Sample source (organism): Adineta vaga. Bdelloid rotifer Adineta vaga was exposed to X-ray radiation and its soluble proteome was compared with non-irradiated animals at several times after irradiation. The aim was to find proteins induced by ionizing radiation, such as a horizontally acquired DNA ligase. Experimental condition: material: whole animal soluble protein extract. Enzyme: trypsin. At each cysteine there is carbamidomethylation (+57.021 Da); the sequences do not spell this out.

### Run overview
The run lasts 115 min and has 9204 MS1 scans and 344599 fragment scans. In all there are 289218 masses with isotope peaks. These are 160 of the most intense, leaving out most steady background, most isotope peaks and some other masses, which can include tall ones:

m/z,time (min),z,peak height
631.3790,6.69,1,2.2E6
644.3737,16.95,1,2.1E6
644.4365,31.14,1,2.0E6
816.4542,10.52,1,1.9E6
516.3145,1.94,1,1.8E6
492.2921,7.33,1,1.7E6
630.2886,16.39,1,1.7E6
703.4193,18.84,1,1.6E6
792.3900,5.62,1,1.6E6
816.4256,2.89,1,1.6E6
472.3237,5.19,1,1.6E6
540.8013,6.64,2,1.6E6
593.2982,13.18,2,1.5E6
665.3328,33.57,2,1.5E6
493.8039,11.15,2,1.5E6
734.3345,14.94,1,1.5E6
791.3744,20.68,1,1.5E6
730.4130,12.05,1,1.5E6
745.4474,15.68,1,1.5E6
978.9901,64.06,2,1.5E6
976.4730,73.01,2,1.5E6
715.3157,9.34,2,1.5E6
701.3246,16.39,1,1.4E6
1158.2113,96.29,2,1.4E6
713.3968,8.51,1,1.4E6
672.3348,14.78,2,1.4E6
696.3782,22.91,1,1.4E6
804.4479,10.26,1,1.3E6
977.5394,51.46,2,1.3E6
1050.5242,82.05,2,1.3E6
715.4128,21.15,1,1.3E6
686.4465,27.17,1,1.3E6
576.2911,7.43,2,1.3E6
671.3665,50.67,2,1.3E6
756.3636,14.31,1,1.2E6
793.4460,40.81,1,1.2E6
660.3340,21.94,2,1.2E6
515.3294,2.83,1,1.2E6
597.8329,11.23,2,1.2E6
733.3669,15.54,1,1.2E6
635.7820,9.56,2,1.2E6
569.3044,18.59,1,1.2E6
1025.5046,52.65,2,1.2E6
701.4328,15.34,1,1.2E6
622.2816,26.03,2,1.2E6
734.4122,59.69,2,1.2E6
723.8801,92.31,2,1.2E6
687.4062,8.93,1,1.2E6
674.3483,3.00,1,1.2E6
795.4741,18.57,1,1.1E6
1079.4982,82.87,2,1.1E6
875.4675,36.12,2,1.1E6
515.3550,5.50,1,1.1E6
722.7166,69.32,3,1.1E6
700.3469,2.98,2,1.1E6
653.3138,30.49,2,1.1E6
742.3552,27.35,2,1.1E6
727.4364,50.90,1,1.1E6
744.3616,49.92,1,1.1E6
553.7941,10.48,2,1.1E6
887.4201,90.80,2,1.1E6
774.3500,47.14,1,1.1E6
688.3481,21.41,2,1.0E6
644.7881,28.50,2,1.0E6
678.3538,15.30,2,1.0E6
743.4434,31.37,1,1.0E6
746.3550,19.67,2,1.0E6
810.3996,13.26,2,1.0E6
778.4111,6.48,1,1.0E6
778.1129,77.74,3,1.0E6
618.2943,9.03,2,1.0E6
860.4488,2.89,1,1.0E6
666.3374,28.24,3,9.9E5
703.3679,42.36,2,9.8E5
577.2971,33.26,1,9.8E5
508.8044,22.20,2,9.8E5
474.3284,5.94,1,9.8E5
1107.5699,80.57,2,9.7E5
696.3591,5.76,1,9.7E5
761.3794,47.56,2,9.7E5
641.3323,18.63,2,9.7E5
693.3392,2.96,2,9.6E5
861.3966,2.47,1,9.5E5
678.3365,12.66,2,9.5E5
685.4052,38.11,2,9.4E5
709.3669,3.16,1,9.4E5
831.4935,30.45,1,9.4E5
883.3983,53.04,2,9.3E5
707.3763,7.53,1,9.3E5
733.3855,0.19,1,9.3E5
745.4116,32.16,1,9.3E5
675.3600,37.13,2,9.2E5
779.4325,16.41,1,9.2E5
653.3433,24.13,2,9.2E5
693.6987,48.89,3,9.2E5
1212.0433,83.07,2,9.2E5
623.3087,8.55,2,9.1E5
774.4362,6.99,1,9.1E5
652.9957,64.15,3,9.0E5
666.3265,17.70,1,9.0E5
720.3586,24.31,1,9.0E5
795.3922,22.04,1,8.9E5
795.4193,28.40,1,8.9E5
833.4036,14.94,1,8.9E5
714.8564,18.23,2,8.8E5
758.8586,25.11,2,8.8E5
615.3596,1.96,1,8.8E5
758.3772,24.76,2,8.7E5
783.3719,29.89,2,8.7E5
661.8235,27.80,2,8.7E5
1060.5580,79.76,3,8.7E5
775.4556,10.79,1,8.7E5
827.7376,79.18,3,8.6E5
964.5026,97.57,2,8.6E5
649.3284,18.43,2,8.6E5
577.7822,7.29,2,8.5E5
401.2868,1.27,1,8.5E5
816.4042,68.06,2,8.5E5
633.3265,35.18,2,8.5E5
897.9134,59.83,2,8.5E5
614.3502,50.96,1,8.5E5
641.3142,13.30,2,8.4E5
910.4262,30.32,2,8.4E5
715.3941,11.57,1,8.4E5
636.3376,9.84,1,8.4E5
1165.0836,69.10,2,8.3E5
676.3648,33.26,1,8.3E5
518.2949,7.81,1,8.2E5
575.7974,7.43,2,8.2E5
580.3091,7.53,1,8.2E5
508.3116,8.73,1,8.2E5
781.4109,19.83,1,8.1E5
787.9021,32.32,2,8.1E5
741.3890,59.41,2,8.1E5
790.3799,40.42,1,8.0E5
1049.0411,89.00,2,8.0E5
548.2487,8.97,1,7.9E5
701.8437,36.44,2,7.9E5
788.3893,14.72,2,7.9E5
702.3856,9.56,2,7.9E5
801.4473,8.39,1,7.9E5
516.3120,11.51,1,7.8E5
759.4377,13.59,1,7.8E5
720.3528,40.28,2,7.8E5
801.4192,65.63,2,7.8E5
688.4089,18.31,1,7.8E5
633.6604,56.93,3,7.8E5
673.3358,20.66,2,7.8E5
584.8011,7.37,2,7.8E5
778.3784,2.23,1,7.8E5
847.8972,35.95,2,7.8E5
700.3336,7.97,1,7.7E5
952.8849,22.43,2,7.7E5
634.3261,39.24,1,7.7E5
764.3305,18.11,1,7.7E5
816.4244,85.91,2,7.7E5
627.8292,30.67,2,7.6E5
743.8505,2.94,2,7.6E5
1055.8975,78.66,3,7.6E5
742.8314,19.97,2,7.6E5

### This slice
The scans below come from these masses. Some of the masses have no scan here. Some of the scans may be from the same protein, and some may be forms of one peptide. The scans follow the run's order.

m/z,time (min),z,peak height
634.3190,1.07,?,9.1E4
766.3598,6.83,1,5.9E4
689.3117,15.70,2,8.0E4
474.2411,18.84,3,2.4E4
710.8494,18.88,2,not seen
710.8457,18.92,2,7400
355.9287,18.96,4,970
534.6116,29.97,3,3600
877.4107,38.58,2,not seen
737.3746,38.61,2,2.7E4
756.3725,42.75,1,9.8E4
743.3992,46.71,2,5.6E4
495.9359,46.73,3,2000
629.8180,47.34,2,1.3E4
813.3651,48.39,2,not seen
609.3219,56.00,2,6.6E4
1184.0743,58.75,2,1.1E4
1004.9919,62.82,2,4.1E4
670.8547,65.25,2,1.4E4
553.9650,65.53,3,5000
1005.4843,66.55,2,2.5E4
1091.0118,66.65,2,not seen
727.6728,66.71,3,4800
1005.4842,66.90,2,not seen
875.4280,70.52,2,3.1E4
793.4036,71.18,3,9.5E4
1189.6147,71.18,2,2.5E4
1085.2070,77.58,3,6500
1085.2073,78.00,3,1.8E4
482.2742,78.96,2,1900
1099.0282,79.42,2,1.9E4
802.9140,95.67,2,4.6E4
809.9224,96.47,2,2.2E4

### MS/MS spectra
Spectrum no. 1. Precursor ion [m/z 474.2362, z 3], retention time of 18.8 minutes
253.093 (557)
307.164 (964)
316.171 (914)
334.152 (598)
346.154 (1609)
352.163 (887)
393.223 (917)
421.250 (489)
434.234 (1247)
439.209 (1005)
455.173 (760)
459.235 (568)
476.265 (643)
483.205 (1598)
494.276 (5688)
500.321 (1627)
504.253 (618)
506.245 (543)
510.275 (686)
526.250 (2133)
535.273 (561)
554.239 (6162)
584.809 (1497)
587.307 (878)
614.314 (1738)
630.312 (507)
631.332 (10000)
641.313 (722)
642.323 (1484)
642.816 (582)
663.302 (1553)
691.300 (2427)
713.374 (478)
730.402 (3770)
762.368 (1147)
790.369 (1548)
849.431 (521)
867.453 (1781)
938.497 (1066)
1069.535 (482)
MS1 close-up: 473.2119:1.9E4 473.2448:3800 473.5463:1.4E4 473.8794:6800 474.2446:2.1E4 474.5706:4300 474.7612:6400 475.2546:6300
Putative peptide: HDVMAHVHTFAR
Estimated confidence: 99%
Lower-ranked matches: none close
Labelled peaks: b2 = 253.093, y5-H2O^2 = 307.164, y5^2 = 316.171, b3-H2O = 334.152, b6^2 = 346.154, b3 = 352.163, y3 = 393.223, y7^2 = 434.234, y4-H2O = 476.265, b4 = 483.205, y4 = 494.276, y9^2 = 535.273, b5 = 554.239, y10^2 = 584.809, y5-NH3 = 614.314, y5 = 631.332, y11^2 = 642.323, a6 = 663.302, b6 = 691.300, y6-NH3 = 713.374, y6 = 730.402, a7 = 762.368, b7 = 790.369, y7 = 867.453, y8 = 938.497, y9 = 1069.535

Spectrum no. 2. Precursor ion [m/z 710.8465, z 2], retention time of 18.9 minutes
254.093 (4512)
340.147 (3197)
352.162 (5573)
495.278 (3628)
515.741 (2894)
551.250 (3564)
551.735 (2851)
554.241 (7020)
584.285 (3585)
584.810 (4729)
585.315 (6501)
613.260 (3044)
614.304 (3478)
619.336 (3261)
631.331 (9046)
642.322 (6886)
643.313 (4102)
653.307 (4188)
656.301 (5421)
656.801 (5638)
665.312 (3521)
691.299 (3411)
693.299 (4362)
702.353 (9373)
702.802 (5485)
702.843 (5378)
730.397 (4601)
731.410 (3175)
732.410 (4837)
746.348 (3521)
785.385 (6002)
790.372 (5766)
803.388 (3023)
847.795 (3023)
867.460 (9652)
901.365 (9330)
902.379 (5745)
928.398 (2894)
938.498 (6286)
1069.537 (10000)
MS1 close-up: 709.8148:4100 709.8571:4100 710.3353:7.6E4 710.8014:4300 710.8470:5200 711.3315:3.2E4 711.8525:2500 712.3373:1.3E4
The same neutral mass as scan 1, at another charge and at about the same time. Recurring here: scan 1's b7, y5, y6, y7, y8, y9, y10^2 and y11^2.
Putative peptide: HDVMAHVHTFAR
Estimated confidence: 99%
Lower-ranked matches: none close
Labelled peaks: internal MAH = 340.147, b3 = 352.162, b5 = 554.241, y10^2 = 584.810, y10^2 13C = 585.315, y5-NH3 = 614.304, y5 = 631.331, y11^2 = 642.322, b6 = 691.299, y6 = 730.397, b7 = 790.372, y7 = 867.460, y8 = 938.498, y9 = 1069.537

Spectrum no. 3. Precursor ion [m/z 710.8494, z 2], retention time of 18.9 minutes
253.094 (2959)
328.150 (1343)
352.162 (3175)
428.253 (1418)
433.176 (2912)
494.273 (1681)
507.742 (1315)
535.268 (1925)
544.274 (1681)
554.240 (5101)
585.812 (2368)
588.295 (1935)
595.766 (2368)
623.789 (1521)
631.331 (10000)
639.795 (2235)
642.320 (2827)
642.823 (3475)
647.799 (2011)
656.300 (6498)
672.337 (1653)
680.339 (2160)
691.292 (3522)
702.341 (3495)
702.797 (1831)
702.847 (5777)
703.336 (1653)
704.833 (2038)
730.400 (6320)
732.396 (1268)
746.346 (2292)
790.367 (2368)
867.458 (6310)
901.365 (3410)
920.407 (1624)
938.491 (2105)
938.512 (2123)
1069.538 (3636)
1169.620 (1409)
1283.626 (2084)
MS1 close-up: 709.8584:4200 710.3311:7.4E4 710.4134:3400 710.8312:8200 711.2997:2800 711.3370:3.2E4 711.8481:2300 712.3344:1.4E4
The same neutral mass as scan 1, at another charge and at about the same time. Shared peaks include that scan's y4, y5, y6, y7, y8, y9, y9^2 and y11^2.
Putative peptide: HDVMAHVHTFAR
Estimated confidence: 99%
Lower-ranked matches: none close
Labelled peaks: b2 = 253.094, b3 = 352.162, y4 = 494.273, y9^2 = 535.268, b5 = 554.240, b11^2 = 623.789, y5 = 631.331, y11^2 = 642.320, y11^2 13C = 642.823, b6 = 691.292, precursor-NH3^2 = 702.341, precursor-NH3^2 13C = 702.847, y6 = 730.400, b7 = 790.367, y7 = 867.458, y8 = 938.491, y9 = 1069.538, y11 = 1283.626

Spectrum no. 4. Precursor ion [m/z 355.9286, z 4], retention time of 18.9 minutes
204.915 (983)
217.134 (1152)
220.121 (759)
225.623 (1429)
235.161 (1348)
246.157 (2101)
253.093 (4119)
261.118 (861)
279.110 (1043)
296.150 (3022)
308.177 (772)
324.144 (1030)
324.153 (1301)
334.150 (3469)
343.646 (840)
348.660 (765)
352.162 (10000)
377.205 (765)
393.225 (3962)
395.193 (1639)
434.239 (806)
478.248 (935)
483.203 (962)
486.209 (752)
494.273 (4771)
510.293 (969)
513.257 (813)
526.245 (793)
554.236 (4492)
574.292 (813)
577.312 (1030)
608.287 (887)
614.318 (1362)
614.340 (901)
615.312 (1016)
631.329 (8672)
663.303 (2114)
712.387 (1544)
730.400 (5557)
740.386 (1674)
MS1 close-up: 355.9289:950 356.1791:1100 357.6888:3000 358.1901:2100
Same neutral mass as scan 3, in a different charge state and at about the same time. Shared peaks include scan 3's b2, b3, b5, y4, y5 and y6.
Putative peptide: HDVMAHVHTFAR
Estimated confidence: 99%
Lower-ranked matches: none close
Labelled peaks: y2 = 246.157, b2 = 253.093, b3-H2O = 334.150, b3 = 352.162, y3 = 393.225, b4 = 483.203, y4 = 494.273, a5 = 526.245, b5 = 554.236, y5 = 631.329, y6-H2O = 712.387, y6 = 730.400

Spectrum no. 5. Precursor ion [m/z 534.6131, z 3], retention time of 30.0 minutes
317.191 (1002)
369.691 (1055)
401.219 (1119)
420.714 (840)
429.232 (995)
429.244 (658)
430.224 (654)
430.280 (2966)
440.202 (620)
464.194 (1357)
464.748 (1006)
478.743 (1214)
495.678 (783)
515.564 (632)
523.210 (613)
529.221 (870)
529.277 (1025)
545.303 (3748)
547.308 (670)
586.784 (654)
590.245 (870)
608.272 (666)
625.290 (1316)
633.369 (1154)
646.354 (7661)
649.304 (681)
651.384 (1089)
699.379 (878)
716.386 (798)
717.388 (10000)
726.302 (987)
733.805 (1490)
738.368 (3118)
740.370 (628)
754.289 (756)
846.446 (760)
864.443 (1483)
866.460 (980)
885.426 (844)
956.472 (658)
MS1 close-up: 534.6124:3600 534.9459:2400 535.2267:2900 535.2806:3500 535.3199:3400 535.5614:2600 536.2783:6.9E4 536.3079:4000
Putative peptide: KQHACLFATDIAAR
Estimated confidence: 99%
Lower-ranked matches: none close
Labelled peaks: y3 = 317.191, b6^2 = 369.691, y4 = 430.280, b8^2 = 478.743, y5 = 545.303, b10^2 = 586.784, b5-NH3 = 608.272, b5 = 625.290, y6 = 646.354, y7-H2O = 699.379, y7 = 717.388, b6 = 738.368, y8-H2O = 846.446, y8 = 864.443, b7 = 885.426, b8 = 956.472

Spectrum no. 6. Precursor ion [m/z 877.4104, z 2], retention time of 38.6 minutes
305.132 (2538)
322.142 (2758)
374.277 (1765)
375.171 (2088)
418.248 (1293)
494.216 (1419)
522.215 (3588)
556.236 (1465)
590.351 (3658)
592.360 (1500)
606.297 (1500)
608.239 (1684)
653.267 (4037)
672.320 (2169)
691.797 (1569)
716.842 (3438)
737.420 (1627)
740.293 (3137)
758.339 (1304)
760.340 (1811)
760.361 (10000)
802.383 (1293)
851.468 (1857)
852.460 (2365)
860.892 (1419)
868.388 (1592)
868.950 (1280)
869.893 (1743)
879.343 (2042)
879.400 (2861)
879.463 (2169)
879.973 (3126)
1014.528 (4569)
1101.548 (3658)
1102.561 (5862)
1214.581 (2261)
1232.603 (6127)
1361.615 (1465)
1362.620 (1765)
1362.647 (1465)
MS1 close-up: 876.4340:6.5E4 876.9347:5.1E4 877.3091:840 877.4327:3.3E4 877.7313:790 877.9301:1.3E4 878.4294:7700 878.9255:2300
Putative peptide: YASAEM[+15.9949]SFNFSEVKK
Estimated confidence: 99%
Lower-ranked matches: none close
Labelled peaks: b3 = 322.142, y3 = 374.277, b4-H2O = 375.171, b5 = 522.215, y5 = 590.351, y11-H2O^2 = 672.320, y12^2 = 716.842, y6 = 737.420, y13^2 = 760.361, y7 = 851.468, y10-H2O = 1214.581, y10 = 1232.603

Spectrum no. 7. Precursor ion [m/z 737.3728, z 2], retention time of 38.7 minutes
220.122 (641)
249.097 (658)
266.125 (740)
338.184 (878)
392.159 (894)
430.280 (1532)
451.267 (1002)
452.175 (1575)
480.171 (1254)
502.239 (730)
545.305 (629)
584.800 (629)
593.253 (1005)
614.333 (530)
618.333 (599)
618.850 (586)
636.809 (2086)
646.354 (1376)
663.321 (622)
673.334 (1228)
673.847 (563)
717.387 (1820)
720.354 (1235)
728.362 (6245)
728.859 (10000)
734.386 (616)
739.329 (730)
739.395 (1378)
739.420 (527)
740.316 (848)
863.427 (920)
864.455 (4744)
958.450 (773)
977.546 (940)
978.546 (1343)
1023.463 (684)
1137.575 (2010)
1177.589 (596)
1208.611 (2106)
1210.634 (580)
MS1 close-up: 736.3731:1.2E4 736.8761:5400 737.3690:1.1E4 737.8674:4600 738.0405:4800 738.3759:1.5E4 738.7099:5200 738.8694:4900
Compared with scan 5, this peptide measures about 128.09 Da lighter. The peaks in common include that scan's y4, y5, y6, y7 and y8.
Putative peptide: QHACLFATDIAAR
Estimated confidence: 99%
Lower-ranked matches: none close
Labelled peaks: b2-NH3 = 249.097, b2 = 266.125, y4 = 430.280, b4-NH3 = 480.171, y5 = 545.305, b5-NH3 = 593.253, y6 = 646.354, y12^2 = 673.334, y7 = 717.387, precursor-H2O^2 = 728.362, precursor-NH3^2 = 728.859, b6-H2O = 739.329, b6-NH3 = 740.316, y8 = 864.455, y9 = 977.546, y10 = 1137.575, y11 = 1208.611

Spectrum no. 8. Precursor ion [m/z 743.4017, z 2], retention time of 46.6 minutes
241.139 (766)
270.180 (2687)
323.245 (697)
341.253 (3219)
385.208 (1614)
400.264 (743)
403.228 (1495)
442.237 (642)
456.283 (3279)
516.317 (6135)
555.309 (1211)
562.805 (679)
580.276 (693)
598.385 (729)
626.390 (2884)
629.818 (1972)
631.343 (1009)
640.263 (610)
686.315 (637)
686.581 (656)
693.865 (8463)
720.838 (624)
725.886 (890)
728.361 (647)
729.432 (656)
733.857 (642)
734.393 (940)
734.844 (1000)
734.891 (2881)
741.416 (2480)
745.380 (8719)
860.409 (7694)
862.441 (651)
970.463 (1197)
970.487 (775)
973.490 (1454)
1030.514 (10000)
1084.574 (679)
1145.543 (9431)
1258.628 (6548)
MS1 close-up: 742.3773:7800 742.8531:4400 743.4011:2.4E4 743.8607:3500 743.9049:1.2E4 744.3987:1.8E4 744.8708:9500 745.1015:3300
Putative peptide: VKIDGLDNDLVER
Estimated confidence: 99%
Lower-ranked matches: none close
Labelled peaks: b3-H2O = 323.245, b3 = 341.253, y3 = 403.228, b4 = 456.283, y4 = 516.317, b6 = 626.390, y11^2 = 629.818, y5 = 631.343, y12^2 = 693.865, y6-NH3 = 728.361, precursor-H2O^2 = 734.393, precursor-NH3^2 = 734.891, b7 = 741.416, y6 = 745.380, y7 = 860.409, b9 = 970.487, y8 = 973.490, y9 = 1030.514, y10 = 1145.543, y11 = 1258.628

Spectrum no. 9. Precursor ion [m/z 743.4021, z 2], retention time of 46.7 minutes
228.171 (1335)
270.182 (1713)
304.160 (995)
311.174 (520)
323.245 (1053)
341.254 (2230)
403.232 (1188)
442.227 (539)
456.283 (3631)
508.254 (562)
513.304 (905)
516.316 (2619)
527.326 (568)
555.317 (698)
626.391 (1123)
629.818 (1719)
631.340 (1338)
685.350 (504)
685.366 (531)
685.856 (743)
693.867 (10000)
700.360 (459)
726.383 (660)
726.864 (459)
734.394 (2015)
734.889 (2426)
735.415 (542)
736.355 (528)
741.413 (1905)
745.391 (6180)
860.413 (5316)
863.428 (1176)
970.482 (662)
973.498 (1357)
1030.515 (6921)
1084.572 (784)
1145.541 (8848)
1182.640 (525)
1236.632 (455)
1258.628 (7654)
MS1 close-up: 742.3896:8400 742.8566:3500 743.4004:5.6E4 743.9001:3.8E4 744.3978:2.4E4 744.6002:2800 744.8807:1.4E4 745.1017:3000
Same precursor as scan 8 and at about the same time. The peaks in common include scan 8's y6, y7, y8, y9, y10, y11, y11^2 and y12^2.
Putative peptide: VKIDGLDNDLVER
Estimated confidence: 99%
Lower-ranked matches: none close
Labelled peaks: b2 = 228.171, y2 = 304.160, b3-H2O = 323.245, b3 = 341.254, y3 = 403.232, internal NDLV = 442.227, b4 = 456.283, b5 = 513.304, y4 = 516.316, b6 = 626.391, y11^2 = 629.818, y5 = 631.340, y12-NH3^2 = 685.350, y12-NH3^2 13C = 685.856, y12^2 = 693.867, precursor-H2O^2 = 734.394, precursor-NH3^2 = 734.889, b7 = 741.413, y6 = 745.391, y7 = 860.413, b9 = 970.482, y8 = 973.498, y9 = 1030.515, y10 = 1145.541, b11 = 1182.640, y11 = 1258.628

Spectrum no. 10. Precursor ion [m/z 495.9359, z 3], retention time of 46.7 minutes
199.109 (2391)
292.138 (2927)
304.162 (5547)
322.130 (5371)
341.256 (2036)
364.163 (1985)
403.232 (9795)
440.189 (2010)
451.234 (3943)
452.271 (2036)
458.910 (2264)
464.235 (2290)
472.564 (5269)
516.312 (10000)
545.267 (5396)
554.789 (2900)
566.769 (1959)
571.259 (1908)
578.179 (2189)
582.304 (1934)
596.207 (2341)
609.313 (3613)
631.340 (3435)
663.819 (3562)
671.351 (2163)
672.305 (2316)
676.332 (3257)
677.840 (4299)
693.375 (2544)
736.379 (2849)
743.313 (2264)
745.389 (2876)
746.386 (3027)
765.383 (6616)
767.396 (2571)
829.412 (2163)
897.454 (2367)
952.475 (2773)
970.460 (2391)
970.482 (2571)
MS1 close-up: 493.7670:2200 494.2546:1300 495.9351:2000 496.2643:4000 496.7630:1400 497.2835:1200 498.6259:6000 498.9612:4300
Same neutral mass as scan 8, at another charge and at about the same time. Recurring here: that scan's b3, b9, y3, y4, y5 and y6.
Putative peptide: VKIDGLDNDLVER
Estimated confidence: 99%
Lower-ranked matches: none close
Labelled peaks: y2 = 304.162, b3 = 341.256, y3 = 403.232, y4 = 516.312, y5 = 631.340, y6 = 745.389, b9-H2O = 952.475, b9 = 970.482

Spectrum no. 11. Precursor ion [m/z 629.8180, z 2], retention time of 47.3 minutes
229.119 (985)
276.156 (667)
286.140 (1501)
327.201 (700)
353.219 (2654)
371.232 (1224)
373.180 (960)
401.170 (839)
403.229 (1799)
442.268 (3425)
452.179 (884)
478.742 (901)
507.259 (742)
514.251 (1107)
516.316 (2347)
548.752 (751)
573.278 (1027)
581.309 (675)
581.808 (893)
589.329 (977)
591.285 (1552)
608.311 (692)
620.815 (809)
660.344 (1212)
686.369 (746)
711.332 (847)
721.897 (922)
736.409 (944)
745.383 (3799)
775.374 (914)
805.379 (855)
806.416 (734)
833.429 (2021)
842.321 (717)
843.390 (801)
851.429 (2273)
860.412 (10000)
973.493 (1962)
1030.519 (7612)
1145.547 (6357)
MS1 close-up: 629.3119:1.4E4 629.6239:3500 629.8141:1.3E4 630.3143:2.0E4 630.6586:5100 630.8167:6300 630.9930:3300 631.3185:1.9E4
Compared with scan 10, the neutral mass is about 227.16 Da lighter. Shared peaks include that scan's y3, y4 and y6.
Putative peptide: IDGLDNDLVER
Estimated confidence: 99%
Lower-ranked matches: none close
Labelled peaks: b2 = 229.119, b3 = 286.140, internal DGLD = 401.170, y3 = 403.229, y8-NH3^2 = 478.742, b5 = 514.251, y4 = 516.316, y10^2 = 573.278, precursor-H2O^2 = 620.815, y6 = 745.383, y7-NH3 = 843.390, y7 = 860.412, y8 = 973.493, y9 = 1030.519, y10 = 1145.547

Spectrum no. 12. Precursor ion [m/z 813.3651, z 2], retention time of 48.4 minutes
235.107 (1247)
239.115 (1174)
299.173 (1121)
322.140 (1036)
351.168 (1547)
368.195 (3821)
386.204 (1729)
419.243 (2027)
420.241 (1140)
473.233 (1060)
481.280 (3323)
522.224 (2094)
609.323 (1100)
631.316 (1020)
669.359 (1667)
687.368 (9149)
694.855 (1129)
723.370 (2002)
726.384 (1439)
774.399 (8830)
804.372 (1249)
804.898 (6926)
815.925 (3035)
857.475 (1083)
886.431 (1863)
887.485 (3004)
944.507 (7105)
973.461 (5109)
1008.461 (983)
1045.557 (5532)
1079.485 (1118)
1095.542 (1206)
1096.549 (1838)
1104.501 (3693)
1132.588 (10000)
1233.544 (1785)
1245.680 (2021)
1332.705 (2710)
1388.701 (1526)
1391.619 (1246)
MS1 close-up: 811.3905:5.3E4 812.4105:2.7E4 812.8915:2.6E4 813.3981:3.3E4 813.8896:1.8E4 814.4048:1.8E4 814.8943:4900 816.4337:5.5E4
Against scan 6, this peptide measures about 128.09 Da lighter. Recurring here: that scan's b3 and b5. Moved by the same mass: that scan's y6 to 609.323 (y5 here), y7 to 723.370 (y6 here), y10 to 1104.501 (y9 here).
Putative peptide: YASAEM[+15.9949]SFNFSEVK
Estimated confidence: 90%
Lower-ranked matches: none close
Labelled peaks: b2 = 235.107, b3 = 322.140, b5 = 522.224, y5 = 609.323, y6 = 723.370, y9 = 1104.501, y10 = 1233.544, y12 = 1391.619

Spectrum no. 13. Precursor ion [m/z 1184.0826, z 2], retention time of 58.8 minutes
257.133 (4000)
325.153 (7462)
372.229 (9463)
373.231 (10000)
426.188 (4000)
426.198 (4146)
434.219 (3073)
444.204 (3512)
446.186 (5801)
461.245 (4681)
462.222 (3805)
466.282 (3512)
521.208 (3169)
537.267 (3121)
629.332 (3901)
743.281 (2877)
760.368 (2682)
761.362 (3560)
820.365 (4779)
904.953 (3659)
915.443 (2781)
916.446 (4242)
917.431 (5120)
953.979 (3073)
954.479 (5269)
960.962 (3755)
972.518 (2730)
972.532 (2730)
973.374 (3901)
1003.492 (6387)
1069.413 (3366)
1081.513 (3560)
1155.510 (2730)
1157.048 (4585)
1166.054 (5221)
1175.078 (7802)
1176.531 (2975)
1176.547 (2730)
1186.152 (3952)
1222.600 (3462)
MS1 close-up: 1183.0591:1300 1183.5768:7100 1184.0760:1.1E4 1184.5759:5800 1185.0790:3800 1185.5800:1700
Putative peptide: SNTSTPTNLTQSYIVCEVPQK
Estimated confidence: 60%
Lower-ranked matches: none close
Labelled peaks: y3 = 372.229, y6 = 760.368, b9 = 916.446, y8 = 972.518, precursor-H2O^2 = 1175.078, y10 = 1222.600

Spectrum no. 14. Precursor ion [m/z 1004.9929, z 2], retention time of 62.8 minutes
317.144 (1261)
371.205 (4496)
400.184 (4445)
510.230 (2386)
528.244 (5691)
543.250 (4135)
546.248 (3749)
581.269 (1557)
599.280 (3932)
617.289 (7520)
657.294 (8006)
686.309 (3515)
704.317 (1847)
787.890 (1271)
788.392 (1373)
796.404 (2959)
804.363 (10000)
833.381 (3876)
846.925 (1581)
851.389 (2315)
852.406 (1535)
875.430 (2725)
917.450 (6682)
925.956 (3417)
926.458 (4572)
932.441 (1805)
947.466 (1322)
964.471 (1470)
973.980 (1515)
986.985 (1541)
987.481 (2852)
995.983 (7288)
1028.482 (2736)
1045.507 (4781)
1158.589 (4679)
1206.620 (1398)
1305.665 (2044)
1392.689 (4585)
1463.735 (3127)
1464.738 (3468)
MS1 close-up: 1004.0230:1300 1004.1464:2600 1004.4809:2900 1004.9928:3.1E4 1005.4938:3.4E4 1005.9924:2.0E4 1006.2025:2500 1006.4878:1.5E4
Putative peptide: GTTGTQASFLQLFNGDHSK
Estimated confidence: 99%
Lower-ranked matches: none close
Labelled peaks: b4 = 317.144, y3 = 371.205, b5-H2O = 400.184, b6-H2O = 528.244, y5 = 543.250, b6 = 546.248, b7-H2O = 599.280, b7 = 617.289, y6 = 657.294, b8-H2O = 686.309, b8 = 704.317, y14-NH3^2 = 787.890, y14-NH3^2 13C = 788.392, y14^2 = 796.404, y7 = 804.363, b9-H2O = 833.381, y15^2 = 846.925, b9 = 851.389, y16^2 = 875.430, y8 = 917.450, y17^2 = 925.956, y17^2 13C = 926.458, b10 = 964.471, precursor-H2O^2 = 995.983, y9-NH3 = 1028.482, y9 = 1045.507, y10 = 1158.589, y11 = 1305.665, y12 = 1392.689, y13 = 1463.735, y13 13C = 1464.738

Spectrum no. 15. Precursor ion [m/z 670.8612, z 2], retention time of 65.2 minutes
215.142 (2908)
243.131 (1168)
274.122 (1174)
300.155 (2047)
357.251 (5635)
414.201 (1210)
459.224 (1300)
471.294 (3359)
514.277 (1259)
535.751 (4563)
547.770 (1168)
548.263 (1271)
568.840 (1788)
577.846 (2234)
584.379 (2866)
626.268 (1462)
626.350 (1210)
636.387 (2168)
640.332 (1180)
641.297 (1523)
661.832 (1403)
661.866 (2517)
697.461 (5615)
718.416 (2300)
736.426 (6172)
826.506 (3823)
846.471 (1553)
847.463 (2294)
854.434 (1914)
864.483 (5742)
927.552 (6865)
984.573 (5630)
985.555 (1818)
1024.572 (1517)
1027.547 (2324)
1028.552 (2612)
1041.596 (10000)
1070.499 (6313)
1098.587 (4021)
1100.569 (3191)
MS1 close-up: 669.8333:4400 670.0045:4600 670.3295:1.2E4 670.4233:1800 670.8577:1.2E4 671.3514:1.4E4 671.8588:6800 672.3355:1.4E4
Putative peptide: ELAYQTFEVLK
Estimated confidence: 90%
Lower-ranked matches: none close
Labelled peaks: a2 = 215.142, b2 = 243.131, b4-H2O = 459.224, y8^2 = 514.277, y6-H2O = 718.416, y6 = 736.426, y7-H2O = 846.471, y7-NH3 = 847.463, y7 = 864.483, y8 = 1027.547, y8 13C = 1028.552, y9 = 1098.587

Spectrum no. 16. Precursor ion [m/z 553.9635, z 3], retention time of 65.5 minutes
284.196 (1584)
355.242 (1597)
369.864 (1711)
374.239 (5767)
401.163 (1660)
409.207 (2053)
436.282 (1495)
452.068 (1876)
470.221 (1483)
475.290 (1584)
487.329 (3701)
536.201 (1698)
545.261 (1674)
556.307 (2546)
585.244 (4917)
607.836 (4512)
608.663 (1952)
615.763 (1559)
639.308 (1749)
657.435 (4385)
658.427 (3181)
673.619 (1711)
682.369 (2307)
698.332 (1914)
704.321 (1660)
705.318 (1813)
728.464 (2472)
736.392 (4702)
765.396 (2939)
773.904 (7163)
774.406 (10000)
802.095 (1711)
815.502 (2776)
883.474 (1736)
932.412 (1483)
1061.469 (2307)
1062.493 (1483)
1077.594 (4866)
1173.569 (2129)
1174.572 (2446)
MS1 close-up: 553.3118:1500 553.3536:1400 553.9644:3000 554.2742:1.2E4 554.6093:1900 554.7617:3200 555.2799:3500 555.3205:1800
Putative peptide: IGQFHDFSAGLIIGGK
Estimated confidence: 99%
Lower-ranked matches: none close
Labelled peaks: internal GLI = 284.196, y4 = 374.239, y5 = 487.329, y12^2 = 607.836, y7 = 657.435, b6 = 698.332, y8 = 728.464, y14-H2O^2 = 736.392, y15-NH3^2 = 765.396, y15^2 = 773.904, y15^2 13C = 774.406, y9 = 815.502, b8 = 932.412, y11 = 1077.594, b11 = 1173.569, b11 13C = 1174.572

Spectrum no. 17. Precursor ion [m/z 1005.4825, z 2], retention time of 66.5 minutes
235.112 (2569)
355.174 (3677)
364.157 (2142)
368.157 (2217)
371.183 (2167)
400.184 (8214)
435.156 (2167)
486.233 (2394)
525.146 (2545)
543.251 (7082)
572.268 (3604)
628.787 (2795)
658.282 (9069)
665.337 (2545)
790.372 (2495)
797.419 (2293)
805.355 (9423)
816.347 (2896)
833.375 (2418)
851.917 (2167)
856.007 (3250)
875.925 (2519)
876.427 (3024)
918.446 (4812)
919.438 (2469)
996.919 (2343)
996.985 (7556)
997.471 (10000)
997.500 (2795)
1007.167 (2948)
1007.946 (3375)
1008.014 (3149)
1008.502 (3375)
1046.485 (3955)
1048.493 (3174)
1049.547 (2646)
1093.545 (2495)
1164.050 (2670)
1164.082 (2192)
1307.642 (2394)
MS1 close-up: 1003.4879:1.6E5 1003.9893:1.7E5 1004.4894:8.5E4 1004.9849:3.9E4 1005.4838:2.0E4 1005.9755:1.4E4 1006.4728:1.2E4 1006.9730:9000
Against scan 14, the neutral mass is about 0.98 Da heavier. Shared peaks include scan 14's y5. Moved by the same mass, divided by the ion's charge: scan 14's y6 to 658.282, y7 to 805.355, y8 to 918.446, y9 to 1046.485, y16^2 to 875.925.
Putative peptide: GTTGTQASFLQLFN[+0.9840]GDHSK
Estimated confidence: 90%
Lower-ranked matches: none close
Labelled peaks: b5-H2O = 400.184, internal FN[+0.9840]GD = 435.156, y4 = 486.233, y5 = 543.251, y6 = 658.282, y7 = 805.355, b9-H2O = 833.375, y16^2 = 875.925, y16^2 13C = 876.427, y8 = 918.446, precursor-NH3^2 = 996.985, y9 = 1046.485

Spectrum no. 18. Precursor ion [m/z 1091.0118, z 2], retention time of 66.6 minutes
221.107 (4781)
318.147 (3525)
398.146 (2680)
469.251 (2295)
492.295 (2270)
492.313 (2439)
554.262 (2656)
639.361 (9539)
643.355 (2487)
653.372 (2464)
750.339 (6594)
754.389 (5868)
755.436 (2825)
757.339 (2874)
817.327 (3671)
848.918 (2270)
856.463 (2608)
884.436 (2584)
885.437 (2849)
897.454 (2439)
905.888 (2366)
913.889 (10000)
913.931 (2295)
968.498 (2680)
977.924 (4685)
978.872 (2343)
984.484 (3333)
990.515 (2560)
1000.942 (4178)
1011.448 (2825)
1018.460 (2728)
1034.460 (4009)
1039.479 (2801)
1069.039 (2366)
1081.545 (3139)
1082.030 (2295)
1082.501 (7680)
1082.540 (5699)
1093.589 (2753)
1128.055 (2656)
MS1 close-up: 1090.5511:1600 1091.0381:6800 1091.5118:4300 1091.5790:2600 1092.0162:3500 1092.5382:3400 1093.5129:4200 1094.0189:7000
Putative peptide: LLQHFDETWNFSCENLK
Estimated confidence: 99%
Lower-ranked matches: none close
Labelled peaks: b4 = 492.295, b5 = 639.361, y6 = 750.339, b6 = 754.389, y14^2 = 913.889, y15^2 = 977.924, b8 = 984.484, y8 = 1011.448, y16^2 = 1034.460, precursor-NH3^2 = 1082.501

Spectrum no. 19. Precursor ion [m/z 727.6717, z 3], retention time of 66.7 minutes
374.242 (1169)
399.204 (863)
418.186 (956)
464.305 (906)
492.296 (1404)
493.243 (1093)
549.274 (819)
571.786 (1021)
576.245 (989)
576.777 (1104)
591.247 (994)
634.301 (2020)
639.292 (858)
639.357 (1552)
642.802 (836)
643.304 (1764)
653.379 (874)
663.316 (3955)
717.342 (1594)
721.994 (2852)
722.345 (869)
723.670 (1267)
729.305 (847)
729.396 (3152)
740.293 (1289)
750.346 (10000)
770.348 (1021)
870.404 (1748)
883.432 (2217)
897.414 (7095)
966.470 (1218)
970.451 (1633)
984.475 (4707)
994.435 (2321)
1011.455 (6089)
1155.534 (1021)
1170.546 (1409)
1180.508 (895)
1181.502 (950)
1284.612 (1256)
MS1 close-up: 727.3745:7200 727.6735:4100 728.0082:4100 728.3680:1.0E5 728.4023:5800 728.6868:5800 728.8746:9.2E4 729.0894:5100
Same neutral mass as scan 18, at another charge and at about the same time. Shared peaks include that scan's b4, b5, b8, y6 and y8.
Putative peptide: LLQHFDETWNFSCENLK
Estimated confidence: 99%
Lower-ranked matches: none close
Labelled peaks: y3 = 374.242, b4 = 492.296, b9-H2O^2 = 576.777, b10-NH3^2 = 634.301, b5 = 639.357, b10^2 = 642.802, y5 = 663.316, precursor-NH3^3 = 721.994, y6 = 750.346, b7 = 883.432, y7 = 897.414, b8-H2O = 966.470, b8 = 984.475, y8-NH3 = 994.435, y8 = 1011.455, b9 = 1170.546, y9-NH3 = 1180.508, y9-NH3 13C = 1181.502, b10 = 1284.612

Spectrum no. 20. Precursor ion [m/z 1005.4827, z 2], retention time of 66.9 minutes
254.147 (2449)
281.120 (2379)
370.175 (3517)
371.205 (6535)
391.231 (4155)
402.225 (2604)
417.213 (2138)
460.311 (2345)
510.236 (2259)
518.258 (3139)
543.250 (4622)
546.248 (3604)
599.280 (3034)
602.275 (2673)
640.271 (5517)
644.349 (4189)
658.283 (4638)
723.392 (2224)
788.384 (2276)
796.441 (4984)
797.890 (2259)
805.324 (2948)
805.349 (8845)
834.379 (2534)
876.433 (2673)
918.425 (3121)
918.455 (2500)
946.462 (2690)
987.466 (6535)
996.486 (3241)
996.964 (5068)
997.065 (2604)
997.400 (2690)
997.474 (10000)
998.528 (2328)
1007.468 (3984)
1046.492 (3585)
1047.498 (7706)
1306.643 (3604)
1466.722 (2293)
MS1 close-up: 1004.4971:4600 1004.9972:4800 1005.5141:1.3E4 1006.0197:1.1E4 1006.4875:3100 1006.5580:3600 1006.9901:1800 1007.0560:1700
Same precursor as scan 17 and at about the same time. Shared peaks include that scan's y5, y6, y7 and y9.
Putative peptide: GTTGTQASFLQLFN[+0.9840]GDHSK
Estimated confidence: 90%
Lower-ranked matches: none close
Labelled peaks: y3 = 371.205, a6 = 518.258, y5 = 543.250, b6 = 546.248, b7-H2O = 599.280, y6-H2O = 640.271, y6 = 658.283, y14-NH3^2 = 788.384, y7 = 805.349, b9-NH3 = 834.379, y8 = 918.425, b10-H2O = 946.462, precursor-H2O^2 = 996.486, precursor-NH3^2 = 996.964, precursor-NH3^2 13C = 997.474, y9 = 1046.492, y11 = 1306.643

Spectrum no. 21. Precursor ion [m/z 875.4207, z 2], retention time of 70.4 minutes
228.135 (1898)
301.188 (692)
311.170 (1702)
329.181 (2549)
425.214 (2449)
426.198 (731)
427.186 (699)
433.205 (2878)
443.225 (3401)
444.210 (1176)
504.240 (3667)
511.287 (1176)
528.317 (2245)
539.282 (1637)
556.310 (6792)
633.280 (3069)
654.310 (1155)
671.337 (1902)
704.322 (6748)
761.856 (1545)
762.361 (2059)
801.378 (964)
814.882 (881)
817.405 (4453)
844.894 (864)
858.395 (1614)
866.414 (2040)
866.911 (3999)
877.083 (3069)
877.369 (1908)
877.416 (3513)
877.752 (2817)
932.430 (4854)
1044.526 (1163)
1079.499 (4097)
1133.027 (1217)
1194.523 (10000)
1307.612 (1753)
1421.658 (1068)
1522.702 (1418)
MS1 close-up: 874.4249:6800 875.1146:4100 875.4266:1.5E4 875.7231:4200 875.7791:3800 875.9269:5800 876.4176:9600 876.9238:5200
Putative peptide: NLTNIDFDIAEAEER
Estimated confidence: 99%
Lower-ranked matches: none close
Labelled peaks: b2 = 228.135, a3 = 301.188, b3-H2O = 311.170, b3 = 329.181, b4-H2O = 425.214, b4-NH3 = 426.198, y3 = 433.205, b4 = 443.225, internal TNID = 444.210, y4 = 504.240, a5 = 528.317, b5-NH3 = 539.282, b5 = 556.310, y5 = 633.280, y11^2 = 654.310, b6 = 671.337, y6 = 704.322, y13^2 = 761.856, y13^2 13C = 762.361, b7-NH3 = 801.378, y7 = 817.405, precursor-H2O^2 = 866.414, precursor-NH3^2 = 866.911, y8 = 932.430, y9 = 1079.499, y10 = 1194.523, y11 = 1307.612, y12 = 1421.658, y13 = 1522.702

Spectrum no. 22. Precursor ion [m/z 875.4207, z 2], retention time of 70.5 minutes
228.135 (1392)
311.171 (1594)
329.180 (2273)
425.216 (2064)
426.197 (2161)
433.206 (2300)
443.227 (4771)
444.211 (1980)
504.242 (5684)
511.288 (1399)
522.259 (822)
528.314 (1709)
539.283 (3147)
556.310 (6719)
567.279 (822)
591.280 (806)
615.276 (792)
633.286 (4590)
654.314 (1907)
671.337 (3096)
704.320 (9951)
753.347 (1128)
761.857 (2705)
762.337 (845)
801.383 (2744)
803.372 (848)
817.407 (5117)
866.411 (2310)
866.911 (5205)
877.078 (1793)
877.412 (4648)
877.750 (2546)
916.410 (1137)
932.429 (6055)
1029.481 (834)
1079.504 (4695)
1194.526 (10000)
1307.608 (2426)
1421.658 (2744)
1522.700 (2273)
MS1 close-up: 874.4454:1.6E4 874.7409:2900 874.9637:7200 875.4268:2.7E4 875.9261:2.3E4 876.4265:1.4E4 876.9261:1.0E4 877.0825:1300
Same precursor as scan 21 and at about the same time. Recurring here: that scan's y8, y9, y10, y11, y11^2, y12, y13 and y13^2.
Putative peptide: NLTNIDFDIAEAEER
Estimated confidence: 99%
Lower-ranked matches: none close
Labelled peaks: b2 = 228.135, b3-H2O = 311.171, b3 = 329.180, b4-H2O = 425.216, b4-NH3 = 426.197, y3 = 433.206, b4 = 443.227, internal TNID = 444.211, y4 = 504.242, a5 = 528.314, b5-NH3 = 539.283, b5 = 556.310, y5-H2O = 615.276, y5 = 633.286, y11^2 = 654.314, b6 = 671.337, y6 = 704.320, y13-NH3^2 = 753.347, y13^2 = 761.857, b7-NH3 = 801.383, y7 = 817.407, precursor-H2O^2 = 866.411, precursor-NH3^2 = 866.911, b8-NH3 = 916.410, y8 = 932.429, b9-NH3 = 1029.481, y9 = 1079.504, y10 = 1194.526, y11 = 1307.608, y12 = 1421.658, y13 = 1522.700

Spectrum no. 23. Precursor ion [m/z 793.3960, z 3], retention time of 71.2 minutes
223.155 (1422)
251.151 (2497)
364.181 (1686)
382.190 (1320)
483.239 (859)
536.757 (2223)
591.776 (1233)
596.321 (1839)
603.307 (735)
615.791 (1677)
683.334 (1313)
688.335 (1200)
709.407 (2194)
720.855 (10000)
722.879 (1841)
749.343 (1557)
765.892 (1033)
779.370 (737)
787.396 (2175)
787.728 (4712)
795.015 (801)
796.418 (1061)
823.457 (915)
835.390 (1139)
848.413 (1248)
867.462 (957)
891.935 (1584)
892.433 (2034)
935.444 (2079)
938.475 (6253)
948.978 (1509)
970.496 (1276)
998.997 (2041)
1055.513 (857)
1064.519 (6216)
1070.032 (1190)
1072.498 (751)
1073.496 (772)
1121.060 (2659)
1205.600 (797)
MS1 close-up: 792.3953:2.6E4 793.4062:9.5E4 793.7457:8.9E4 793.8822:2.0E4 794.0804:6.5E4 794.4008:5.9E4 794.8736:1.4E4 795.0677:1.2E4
Putative peptide: HLMTLINDPLGTHSVQWMER
Estimated confidence: 99%
Lower-ranked matches: none close
Labelled peaks: a2 = 223.155, b2 = 251.151, b3-H2O = 364.181, b3 = 382.190, b4 = 483.239, y8^2 = 536.757, b5 = 596.321, y10^2 = 615.791, b6 = 709.407, y12^2 = 720.855, y5 = 749.343, b14^2 = 765.892, precursor-H2O^3 = 787.396, precursor-NH3^3 = 787.728, b7 = 823.457, y14^2 = 835.390, y6 = 848.413, y15^2 = 891.935, y15^2 13C = 892.433, y7 = 935.444, b8 = 938.475, y17^2 = 998.997, y18-H2O^2 = 1055.513, y18^2 = 1064.519, y8 = 1072.498, y8 13C = 1073.496, y19^2 = 1121.060

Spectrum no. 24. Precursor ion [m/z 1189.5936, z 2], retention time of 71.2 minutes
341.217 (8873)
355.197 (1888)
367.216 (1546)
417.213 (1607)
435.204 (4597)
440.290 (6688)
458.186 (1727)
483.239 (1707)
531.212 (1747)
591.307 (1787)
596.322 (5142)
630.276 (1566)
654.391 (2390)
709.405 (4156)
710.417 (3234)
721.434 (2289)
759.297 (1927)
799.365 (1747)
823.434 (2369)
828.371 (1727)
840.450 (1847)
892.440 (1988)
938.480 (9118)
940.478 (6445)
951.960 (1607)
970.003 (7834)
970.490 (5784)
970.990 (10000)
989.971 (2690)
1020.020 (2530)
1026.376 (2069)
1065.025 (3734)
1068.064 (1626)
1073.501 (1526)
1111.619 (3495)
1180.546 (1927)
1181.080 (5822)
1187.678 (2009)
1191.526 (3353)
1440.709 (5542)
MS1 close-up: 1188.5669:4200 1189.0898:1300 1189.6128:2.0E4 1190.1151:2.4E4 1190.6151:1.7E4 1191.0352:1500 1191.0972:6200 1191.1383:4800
The same neutral mass as scan 23, at another charge and at about the same time. Recurring here: that scan's b4, b5, b6 and b8.
Putative peptide: HLMTLINDPLGTHSVQWMER
Estimated confidence: 90%
Lower-ranked matches: none close
Labelled peaks: internal LIN = 341.217, y3 = 435.204, b4 = 483.239, b5 = 596.322, b6 = 709.405, b8 = 938.480, precursor-NH3^2 = 1181.080, y12 = 1440.709

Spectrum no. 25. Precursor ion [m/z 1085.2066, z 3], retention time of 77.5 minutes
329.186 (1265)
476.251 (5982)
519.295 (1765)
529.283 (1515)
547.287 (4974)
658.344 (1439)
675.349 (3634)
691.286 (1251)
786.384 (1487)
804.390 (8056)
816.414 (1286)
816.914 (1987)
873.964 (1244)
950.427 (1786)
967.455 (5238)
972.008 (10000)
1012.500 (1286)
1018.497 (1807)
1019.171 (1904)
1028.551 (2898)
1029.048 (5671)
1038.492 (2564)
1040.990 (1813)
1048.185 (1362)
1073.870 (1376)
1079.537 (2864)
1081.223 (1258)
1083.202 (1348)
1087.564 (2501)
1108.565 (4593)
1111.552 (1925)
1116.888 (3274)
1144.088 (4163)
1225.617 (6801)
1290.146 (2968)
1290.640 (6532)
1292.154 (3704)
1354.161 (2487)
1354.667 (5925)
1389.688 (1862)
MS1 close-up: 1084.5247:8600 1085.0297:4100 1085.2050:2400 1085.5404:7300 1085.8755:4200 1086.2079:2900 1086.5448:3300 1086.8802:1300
Putative peptide: LSQFAQEYACLPTLGYTHMQPAQLTTVGK
Estimated confidence: 90%
Lower-ranked matches: none close
Labelled peaks: b3 = 329.186, b4 = 476.251, a5 = 519.295, b5-H2O = 529.283, b5 = 547.287, b6 = 675.349, b7-H2O = 786.384, b7 = 804.390, y15^2 = 816.414, y15^2 13C = 816.914, b8-NH3 = 950.427, b8 = 967.455, y18^2 = 972.008, y27^3 = 1018.497, y19^2 = 1028.551, y19^2 13C = 1029.048, b9 = 1038.492, b18^2 = 1040.990, precursor-NH3^3 = 1079.537, y20^2 = 1108.565, y21^2 = 1144.088, y22^2 = 1225.617, y23^2 = 1290.146, y23^2 13C = 1290.640, y24^2 = 1354.161, y24^2 13C = 1354.667, y25^2 = 1389.688

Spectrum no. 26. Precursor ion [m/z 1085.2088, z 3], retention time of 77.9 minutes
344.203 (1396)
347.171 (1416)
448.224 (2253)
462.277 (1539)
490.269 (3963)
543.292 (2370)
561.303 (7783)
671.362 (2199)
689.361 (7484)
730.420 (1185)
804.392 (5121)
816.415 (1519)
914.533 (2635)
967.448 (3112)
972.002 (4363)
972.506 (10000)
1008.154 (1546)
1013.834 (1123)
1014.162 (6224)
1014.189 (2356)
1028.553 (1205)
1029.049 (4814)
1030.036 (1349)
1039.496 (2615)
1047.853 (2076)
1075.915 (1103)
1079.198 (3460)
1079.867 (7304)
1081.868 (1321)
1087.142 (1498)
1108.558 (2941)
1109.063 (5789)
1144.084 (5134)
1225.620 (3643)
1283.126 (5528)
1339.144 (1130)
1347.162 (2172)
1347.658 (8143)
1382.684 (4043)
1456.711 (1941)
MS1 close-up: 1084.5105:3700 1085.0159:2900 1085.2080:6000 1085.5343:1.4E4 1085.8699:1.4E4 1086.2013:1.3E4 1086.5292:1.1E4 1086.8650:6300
Putative peptide: LTQFAQDYACLPTLGYTHMQPAQLTTVGK
Estimated confidence: 90%
Lower-ranked matches: none close
Labelled peaks: internal QFA = 347.171, b4 = 490.269, b5-H2O = 543.292, b5 = 561.303, b6-H2O = 671.362, b6 = 689.361, b7 = 804.392, y15^2 = 816.415, y9 = 914.533, b8 = 967.448, y18^2 = 972.002, y18^2 13C = 972.506, y27^3 = 1013.834, y19^2 = 1028.553, precursor-H2O^3 = 1079.198, y20^2 = 1108.558, y20^2 13C = 1109.063, y21^2 = 1144.084, y22^2 = 1225.620, y23^2 = 1283.126, y24^2 = 1347.162, y25^2 = 1382.684

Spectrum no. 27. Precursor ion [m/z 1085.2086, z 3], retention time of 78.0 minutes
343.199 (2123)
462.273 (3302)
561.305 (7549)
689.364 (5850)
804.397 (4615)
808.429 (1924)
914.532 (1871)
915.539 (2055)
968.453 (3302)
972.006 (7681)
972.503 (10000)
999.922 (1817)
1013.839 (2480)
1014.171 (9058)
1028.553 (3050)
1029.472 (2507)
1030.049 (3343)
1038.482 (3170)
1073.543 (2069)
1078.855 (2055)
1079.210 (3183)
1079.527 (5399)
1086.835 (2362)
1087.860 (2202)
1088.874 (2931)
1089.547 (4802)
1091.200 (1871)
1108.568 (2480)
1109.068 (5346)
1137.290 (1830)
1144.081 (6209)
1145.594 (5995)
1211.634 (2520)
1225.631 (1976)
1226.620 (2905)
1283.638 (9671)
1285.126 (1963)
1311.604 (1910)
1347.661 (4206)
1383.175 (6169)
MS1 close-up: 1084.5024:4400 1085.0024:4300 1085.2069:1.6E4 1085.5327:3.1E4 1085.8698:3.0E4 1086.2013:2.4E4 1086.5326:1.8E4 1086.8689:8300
Same precursor as scan 26 and at about the same time. Recurring here: scan 26's b6, b7, y9, y18^2, y19^2, y20^2, y21^2 and y22^2.
Putative peptide: LTQFAQDYACLPTLGYTHMQPAQLTTVGK
Estimated confidence: 90%
Lower-ranked matches: none close
Labelled peaks: b3 = 343.199, b5 = 561.305, b6 = 689.364, b7 = 804.397, y9 = 914.532, y9 13C = 915.539, y18^2 = 972.006, y18^2 13C = 972.503, y19^2 = 1028.553, b9 = 1038.482, precursor-H2O^3 = 1079.210, precursor-NH3^3 = 1079.527, y20^2 = 1108.568, y20^2 13C = 1109.068, y21^2 = 1144.081, y22^2 = 1225.631, b11 = 1311.604

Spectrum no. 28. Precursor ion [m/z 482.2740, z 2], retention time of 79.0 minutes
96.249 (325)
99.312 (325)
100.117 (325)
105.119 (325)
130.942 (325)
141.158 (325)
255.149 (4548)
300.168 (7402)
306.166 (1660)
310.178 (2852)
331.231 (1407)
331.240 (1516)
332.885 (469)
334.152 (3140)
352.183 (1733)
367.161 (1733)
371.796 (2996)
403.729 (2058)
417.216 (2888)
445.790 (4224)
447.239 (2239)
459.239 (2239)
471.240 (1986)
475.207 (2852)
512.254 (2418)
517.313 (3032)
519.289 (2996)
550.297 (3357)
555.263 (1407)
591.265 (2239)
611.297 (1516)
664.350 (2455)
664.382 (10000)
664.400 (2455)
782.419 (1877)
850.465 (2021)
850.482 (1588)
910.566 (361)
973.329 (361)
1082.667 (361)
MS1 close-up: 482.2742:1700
Putative peptide: LWFWLAK
Estimated confidence: 55%
Lower-ranked matches: none close
Labelled peaks: b2 = 300.168, y3 = 331.231, y6-NH3^2 = 417.216, b3 = 447.239, y4 = 517.313, y5 = 664.382, y6 = 850.465

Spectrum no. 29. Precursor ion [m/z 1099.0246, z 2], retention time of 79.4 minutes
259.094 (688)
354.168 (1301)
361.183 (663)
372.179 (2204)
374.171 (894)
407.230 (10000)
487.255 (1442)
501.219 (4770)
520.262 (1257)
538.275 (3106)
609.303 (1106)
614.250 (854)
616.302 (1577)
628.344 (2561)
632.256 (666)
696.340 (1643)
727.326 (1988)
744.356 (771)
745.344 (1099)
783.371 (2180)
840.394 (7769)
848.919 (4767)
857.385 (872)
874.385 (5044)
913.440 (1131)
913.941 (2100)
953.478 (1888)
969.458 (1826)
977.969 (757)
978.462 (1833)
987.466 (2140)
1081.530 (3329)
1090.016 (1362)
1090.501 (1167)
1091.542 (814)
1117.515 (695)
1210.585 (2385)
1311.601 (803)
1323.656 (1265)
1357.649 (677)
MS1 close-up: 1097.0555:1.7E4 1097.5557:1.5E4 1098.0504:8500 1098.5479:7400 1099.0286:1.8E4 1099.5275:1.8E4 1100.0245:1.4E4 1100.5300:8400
Putative peptide: EIEEPFEIEQIGSSAMPYK
Estimated confidence: 99%
Lower-ranked matches: none close
Labelled peaks: internal EE = 259.094, b3-H2O = 354.168, b3 = 372.179, internal EPF = 374.171, y3 = 407.230, internal PFEI = 487.255, b4 = 501.219, y4-H2O = 520.262, y4 = 538.275, y5 = 609.303, internal PFEIE = 616.302, y6 = 696.340, b6-H2O = 727.326, internal PFEIEQ = 744.356, b6 = 745.344, y7 = 783.371, y8 = 840.394, y15^2 = 848.919, b7 = 874.385, y16^2 = 913.440, y16^2 13C = 913.941, y9 = 953.478, b8-H2O = 969.458, y17^2 = 977.969, b8 = 987.466, y10 = 1081.530, precursor-H2O^2 = 1090.016, precursor-NH3^2 = 1090.501, y11 = 1210.585, y12 = 1323.656, b11 = 1357.649

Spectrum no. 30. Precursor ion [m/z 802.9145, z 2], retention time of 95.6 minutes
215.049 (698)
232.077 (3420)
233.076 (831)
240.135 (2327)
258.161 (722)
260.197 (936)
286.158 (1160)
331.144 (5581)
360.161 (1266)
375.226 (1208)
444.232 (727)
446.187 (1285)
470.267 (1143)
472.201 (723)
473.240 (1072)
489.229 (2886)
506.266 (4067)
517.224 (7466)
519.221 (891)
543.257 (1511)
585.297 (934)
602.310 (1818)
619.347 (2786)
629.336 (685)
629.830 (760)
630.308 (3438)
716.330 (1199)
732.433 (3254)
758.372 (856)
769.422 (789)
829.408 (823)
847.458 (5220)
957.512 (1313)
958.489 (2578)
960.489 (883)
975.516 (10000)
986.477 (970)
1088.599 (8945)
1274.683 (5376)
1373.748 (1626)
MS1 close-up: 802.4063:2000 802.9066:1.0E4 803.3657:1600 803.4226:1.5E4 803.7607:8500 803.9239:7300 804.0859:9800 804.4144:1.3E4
Putative peptide: ACVWIQDLLMDLK
Estimated confidence: 99%
Lower-ranked matches: none close
Labelled peaks: b2 = 232.077, internal VW-CO = 258.161, y2 = 260.197, internal VW = 286.158, b3 = 331.144, internal LMD = 360.161, y3 = 375.226, internal CVW = 446.187, internal DLLM = 473.240, a4 = 489.229, y4 = 506.266, b4 = 517.224, internal WIQD = 543.257, a5 = 602.310, y5 = 619.347, y10-NH3^2 = 629.336, b5 = 630.308, y6 = 732.433, b6 = 758.372, y7 = 847.458, y8-H2O = 957.512, y8-NH3 = 958.489, y8 = 975.516, b8 = 986.477, y9 = 1088.599, y10 = 1274.683, y11 = 1373.748

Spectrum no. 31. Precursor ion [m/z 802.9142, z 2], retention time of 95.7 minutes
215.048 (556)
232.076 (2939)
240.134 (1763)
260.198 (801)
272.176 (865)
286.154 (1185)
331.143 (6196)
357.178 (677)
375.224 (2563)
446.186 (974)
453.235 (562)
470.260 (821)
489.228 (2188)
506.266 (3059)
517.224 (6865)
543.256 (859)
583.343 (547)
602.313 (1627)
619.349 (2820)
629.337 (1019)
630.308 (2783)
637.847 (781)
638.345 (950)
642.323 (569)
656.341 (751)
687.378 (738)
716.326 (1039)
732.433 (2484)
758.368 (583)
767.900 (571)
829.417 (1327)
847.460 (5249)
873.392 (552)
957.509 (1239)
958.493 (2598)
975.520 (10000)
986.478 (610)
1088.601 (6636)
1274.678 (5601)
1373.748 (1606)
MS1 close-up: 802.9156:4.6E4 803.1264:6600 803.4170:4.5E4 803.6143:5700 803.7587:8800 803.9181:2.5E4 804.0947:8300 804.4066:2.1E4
The same precursor as scan 30 and at about the same time. Recurring here: scan 30's y4, y5, y6, y7, y8, y9, y10 and y11.
Putative peptide: ACVWIQDLLMDLK
Estimated confidence: 99%
Lower-ranked matches: none close
Labelled peaks: b2 = 232.076, y2 = 260.198, internal VW = 286.154, b3 = 331.143, internal IQD = 357.178, y3 = 375.224, internal CVW = 446.186, internal IQDL = 470.260, a4 = 489.228, y4 = 506.266, b4 = 517.224, internal WIQD = 543.256, a5 = 602.313, y5 = 619.349, y10-NH3^2 = 629.337, b5 = 630.308, y10^2 = 637.847, y10^2 13C = 638.345, y11^2 = 687.378, y6 = 732.433, b6 = 758.368, y7 = 847.460, b7 = 873.392, y8-H2O = 957.509, y8-NH3 = 958.493, y8 = 975.520, b8 = 986.478, y9 = 1088.601, y10 = 1274.678, y11 = 1373.748

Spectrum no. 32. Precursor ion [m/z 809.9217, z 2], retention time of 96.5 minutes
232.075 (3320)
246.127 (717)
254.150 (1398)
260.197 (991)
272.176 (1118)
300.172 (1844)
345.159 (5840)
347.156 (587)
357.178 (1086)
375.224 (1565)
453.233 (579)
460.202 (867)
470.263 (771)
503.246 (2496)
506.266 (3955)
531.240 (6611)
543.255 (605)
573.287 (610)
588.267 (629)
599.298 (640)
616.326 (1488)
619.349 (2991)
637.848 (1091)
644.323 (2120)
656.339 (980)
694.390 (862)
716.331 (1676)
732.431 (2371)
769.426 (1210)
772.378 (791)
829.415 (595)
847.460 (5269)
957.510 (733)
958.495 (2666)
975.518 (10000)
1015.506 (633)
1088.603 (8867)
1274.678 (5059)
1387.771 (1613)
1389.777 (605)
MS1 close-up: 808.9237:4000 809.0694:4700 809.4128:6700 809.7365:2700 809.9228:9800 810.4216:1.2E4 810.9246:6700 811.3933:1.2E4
Putative peptide: ACIWIQDLLMDLK
Estimated confidence: 99%
Lower-ranked matches: none close
Labelled peaks: b2 = 232.075, y2 = 260.197, internal IW-CO = 272.176, internal IW = 300.172, b3 = 345.159, internal IQD = 357.178, y3 = 375.224, internal CIW = 460.202, internal IQDL = 470.263, a4 = 503.246, y4 = 506.266, b4 = 531.240, internal WIQD = 543.255, internal CIWI = 573.287, a5 = 616.326, y5 = 619.349, y10^2 = 637.848, b5 = 644.323, y11^2 = 694.390, y6 = 732.431, b6 = 772.378, y7 = 847.460, y8-H2O = 957.510, y8-NH3 = 958.495, y8 = 975.518, y9 = 1088.603, y10 = 1274.678, y11 = 1387.771

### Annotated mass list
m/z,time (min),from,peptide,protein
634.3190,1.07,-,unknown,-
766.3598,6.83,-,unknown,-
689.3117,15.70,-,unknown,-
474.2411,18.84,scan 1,HDVMAHVHTFAR,Adenylosuccinate lyase (A0A813Y9I7)
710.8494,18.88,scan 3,HDVMAHVHTFAR,Adenylosuccinate lyase (A0A813Y9I7)
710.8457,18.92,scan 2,HDVMAHVHTFAR,Adenylosuccinate lyase (A0A813Y9I7)
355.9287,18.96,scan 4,HDVMAHVHTFAR,Adenylosuccinate lyase (A0A813Y9I7)
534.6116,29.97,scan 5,KQHACLFATDIAAR,Adenylosuccinate lyase (A0A813Y9I7)
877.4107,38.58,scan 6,YASAEM[+15.9949]SFNFSEVKK,a variant or close relative of Adenylosuccinate lyase (A0A813Y9I7)
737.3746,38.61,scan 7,QHACLFATDIAAR,Adenylosuccinate lyase (A0A813Y9I7)
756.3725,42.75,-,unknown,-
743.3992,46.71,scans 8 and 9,VKIDGLDNDLVER,a variant or close relative of Adenylosuccinate lyase (A0A813Y9I7)
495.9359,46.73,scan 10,VKIDGLDNDLVER,a variant or close relative of Adenylosuccinate lyase (A0A813Y9I7)
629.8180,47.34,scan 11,IDGLDNDLVER,a variant or close relative of Adenylosuccinate lyase (A0A813Y9I7)
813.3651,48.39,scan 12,YASAEM[+15.9949]SFNFSEVK,a variant or close relative of Adenylosuccinate lyase (A0A813Y9I7)
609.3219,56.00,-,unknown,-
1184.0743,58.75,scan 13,SNTSTPTNLTQSYIVCEVPQK (uncertain),"Adenylosuccinate lyase (A0A813Y9I7), if the peptide is right"
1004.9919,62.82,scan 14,GTTGTQASFLQLFNGDHSK,Adenylosuccinate lyase (A0A813Y9I7)
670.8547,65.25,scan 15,ELAYQTFEVLK,Adenylosuccinate lyase (A0A813Y9I7)
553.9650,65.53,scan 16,IGQFHDFSAGLIIGGK,Adenylosuccinate lyase (A0A813Y9I7)
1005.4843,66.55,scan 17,GTTGTQASFLQLFN[+0.9840]GDHSK,Adenylosuccinate lyase (A0A813Y9I7)
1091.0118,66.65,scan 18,LLQHFDETWNFSCENLK,Adenylosuccinate lyase (A0A813Y9I7)
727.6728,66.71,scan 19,LLQHFDETWNFSCENLK,Adenylosuccinate lyase (A0A813Y9I7)
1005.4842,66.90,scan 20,GTTGTQASFLQLFN[+0.9840]GDHSK,Adenylosuccinate lyase (A0A813Y9I7)
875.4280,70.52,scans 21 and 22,NLTNIDFDIAEAEER,Adenylosuccinate lyase (A0A813Y9I7)
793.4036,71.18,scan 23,HLMTLINDPLGTHSVQWMER,Adenylosuccinate lyase (A0A813Y9I7)
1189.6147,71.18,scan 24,HLMTLINDPLGTHSVQWMER,Adenylosuccinate lyase (A0A813Y9I7)
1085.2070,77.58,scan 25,LSQFAQEYACLPTLGYTHMQPAQLTTVGK,a variant or close relative of Adenylosuccinate lyase (A0A813Y9I7)
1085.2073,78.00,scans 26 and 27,LTQFAQDYACLPTLGYTHMQPAQLTTVGK,a variant or close relative of Adenylosuccinate lyase (A0A813Y9I7)
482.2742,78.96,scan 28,LWFWLAK (uncertain),"a variant or close relative of Adenylosuccinate lyase (A0A813Y9I7), if the peptide is right"
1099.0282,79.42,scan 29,EIEEPFEIEQIGSSAMPYK,Adenylosuccinate lyase (A0A813Y9I7)
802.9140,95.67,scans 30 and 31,ACVWIQDLLMDLK,a variant or close relative of Adenylosuccinate lyase (A0A813Y9I7)
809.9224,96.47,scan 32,ACIWIQDLLMDLK,Adenylosuccinate lyase (A0A813Y9I7)

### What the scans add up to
- Scans 1, 2, 3, 4, 5, 6, 7, 8, 9, 10, 11, 12, 14, 15, 16, 17, 18, 19, 20, 21, 22, 23, 24, 25, 26, 27, 29, 30, 31 and 32: 18 peptides of Adenylosuccinate lyase (BJG266_LOCUS9424, A0A813Y9I7, Adineta steineri) or of its close relatives. Scans 13 and 28 may belong here too.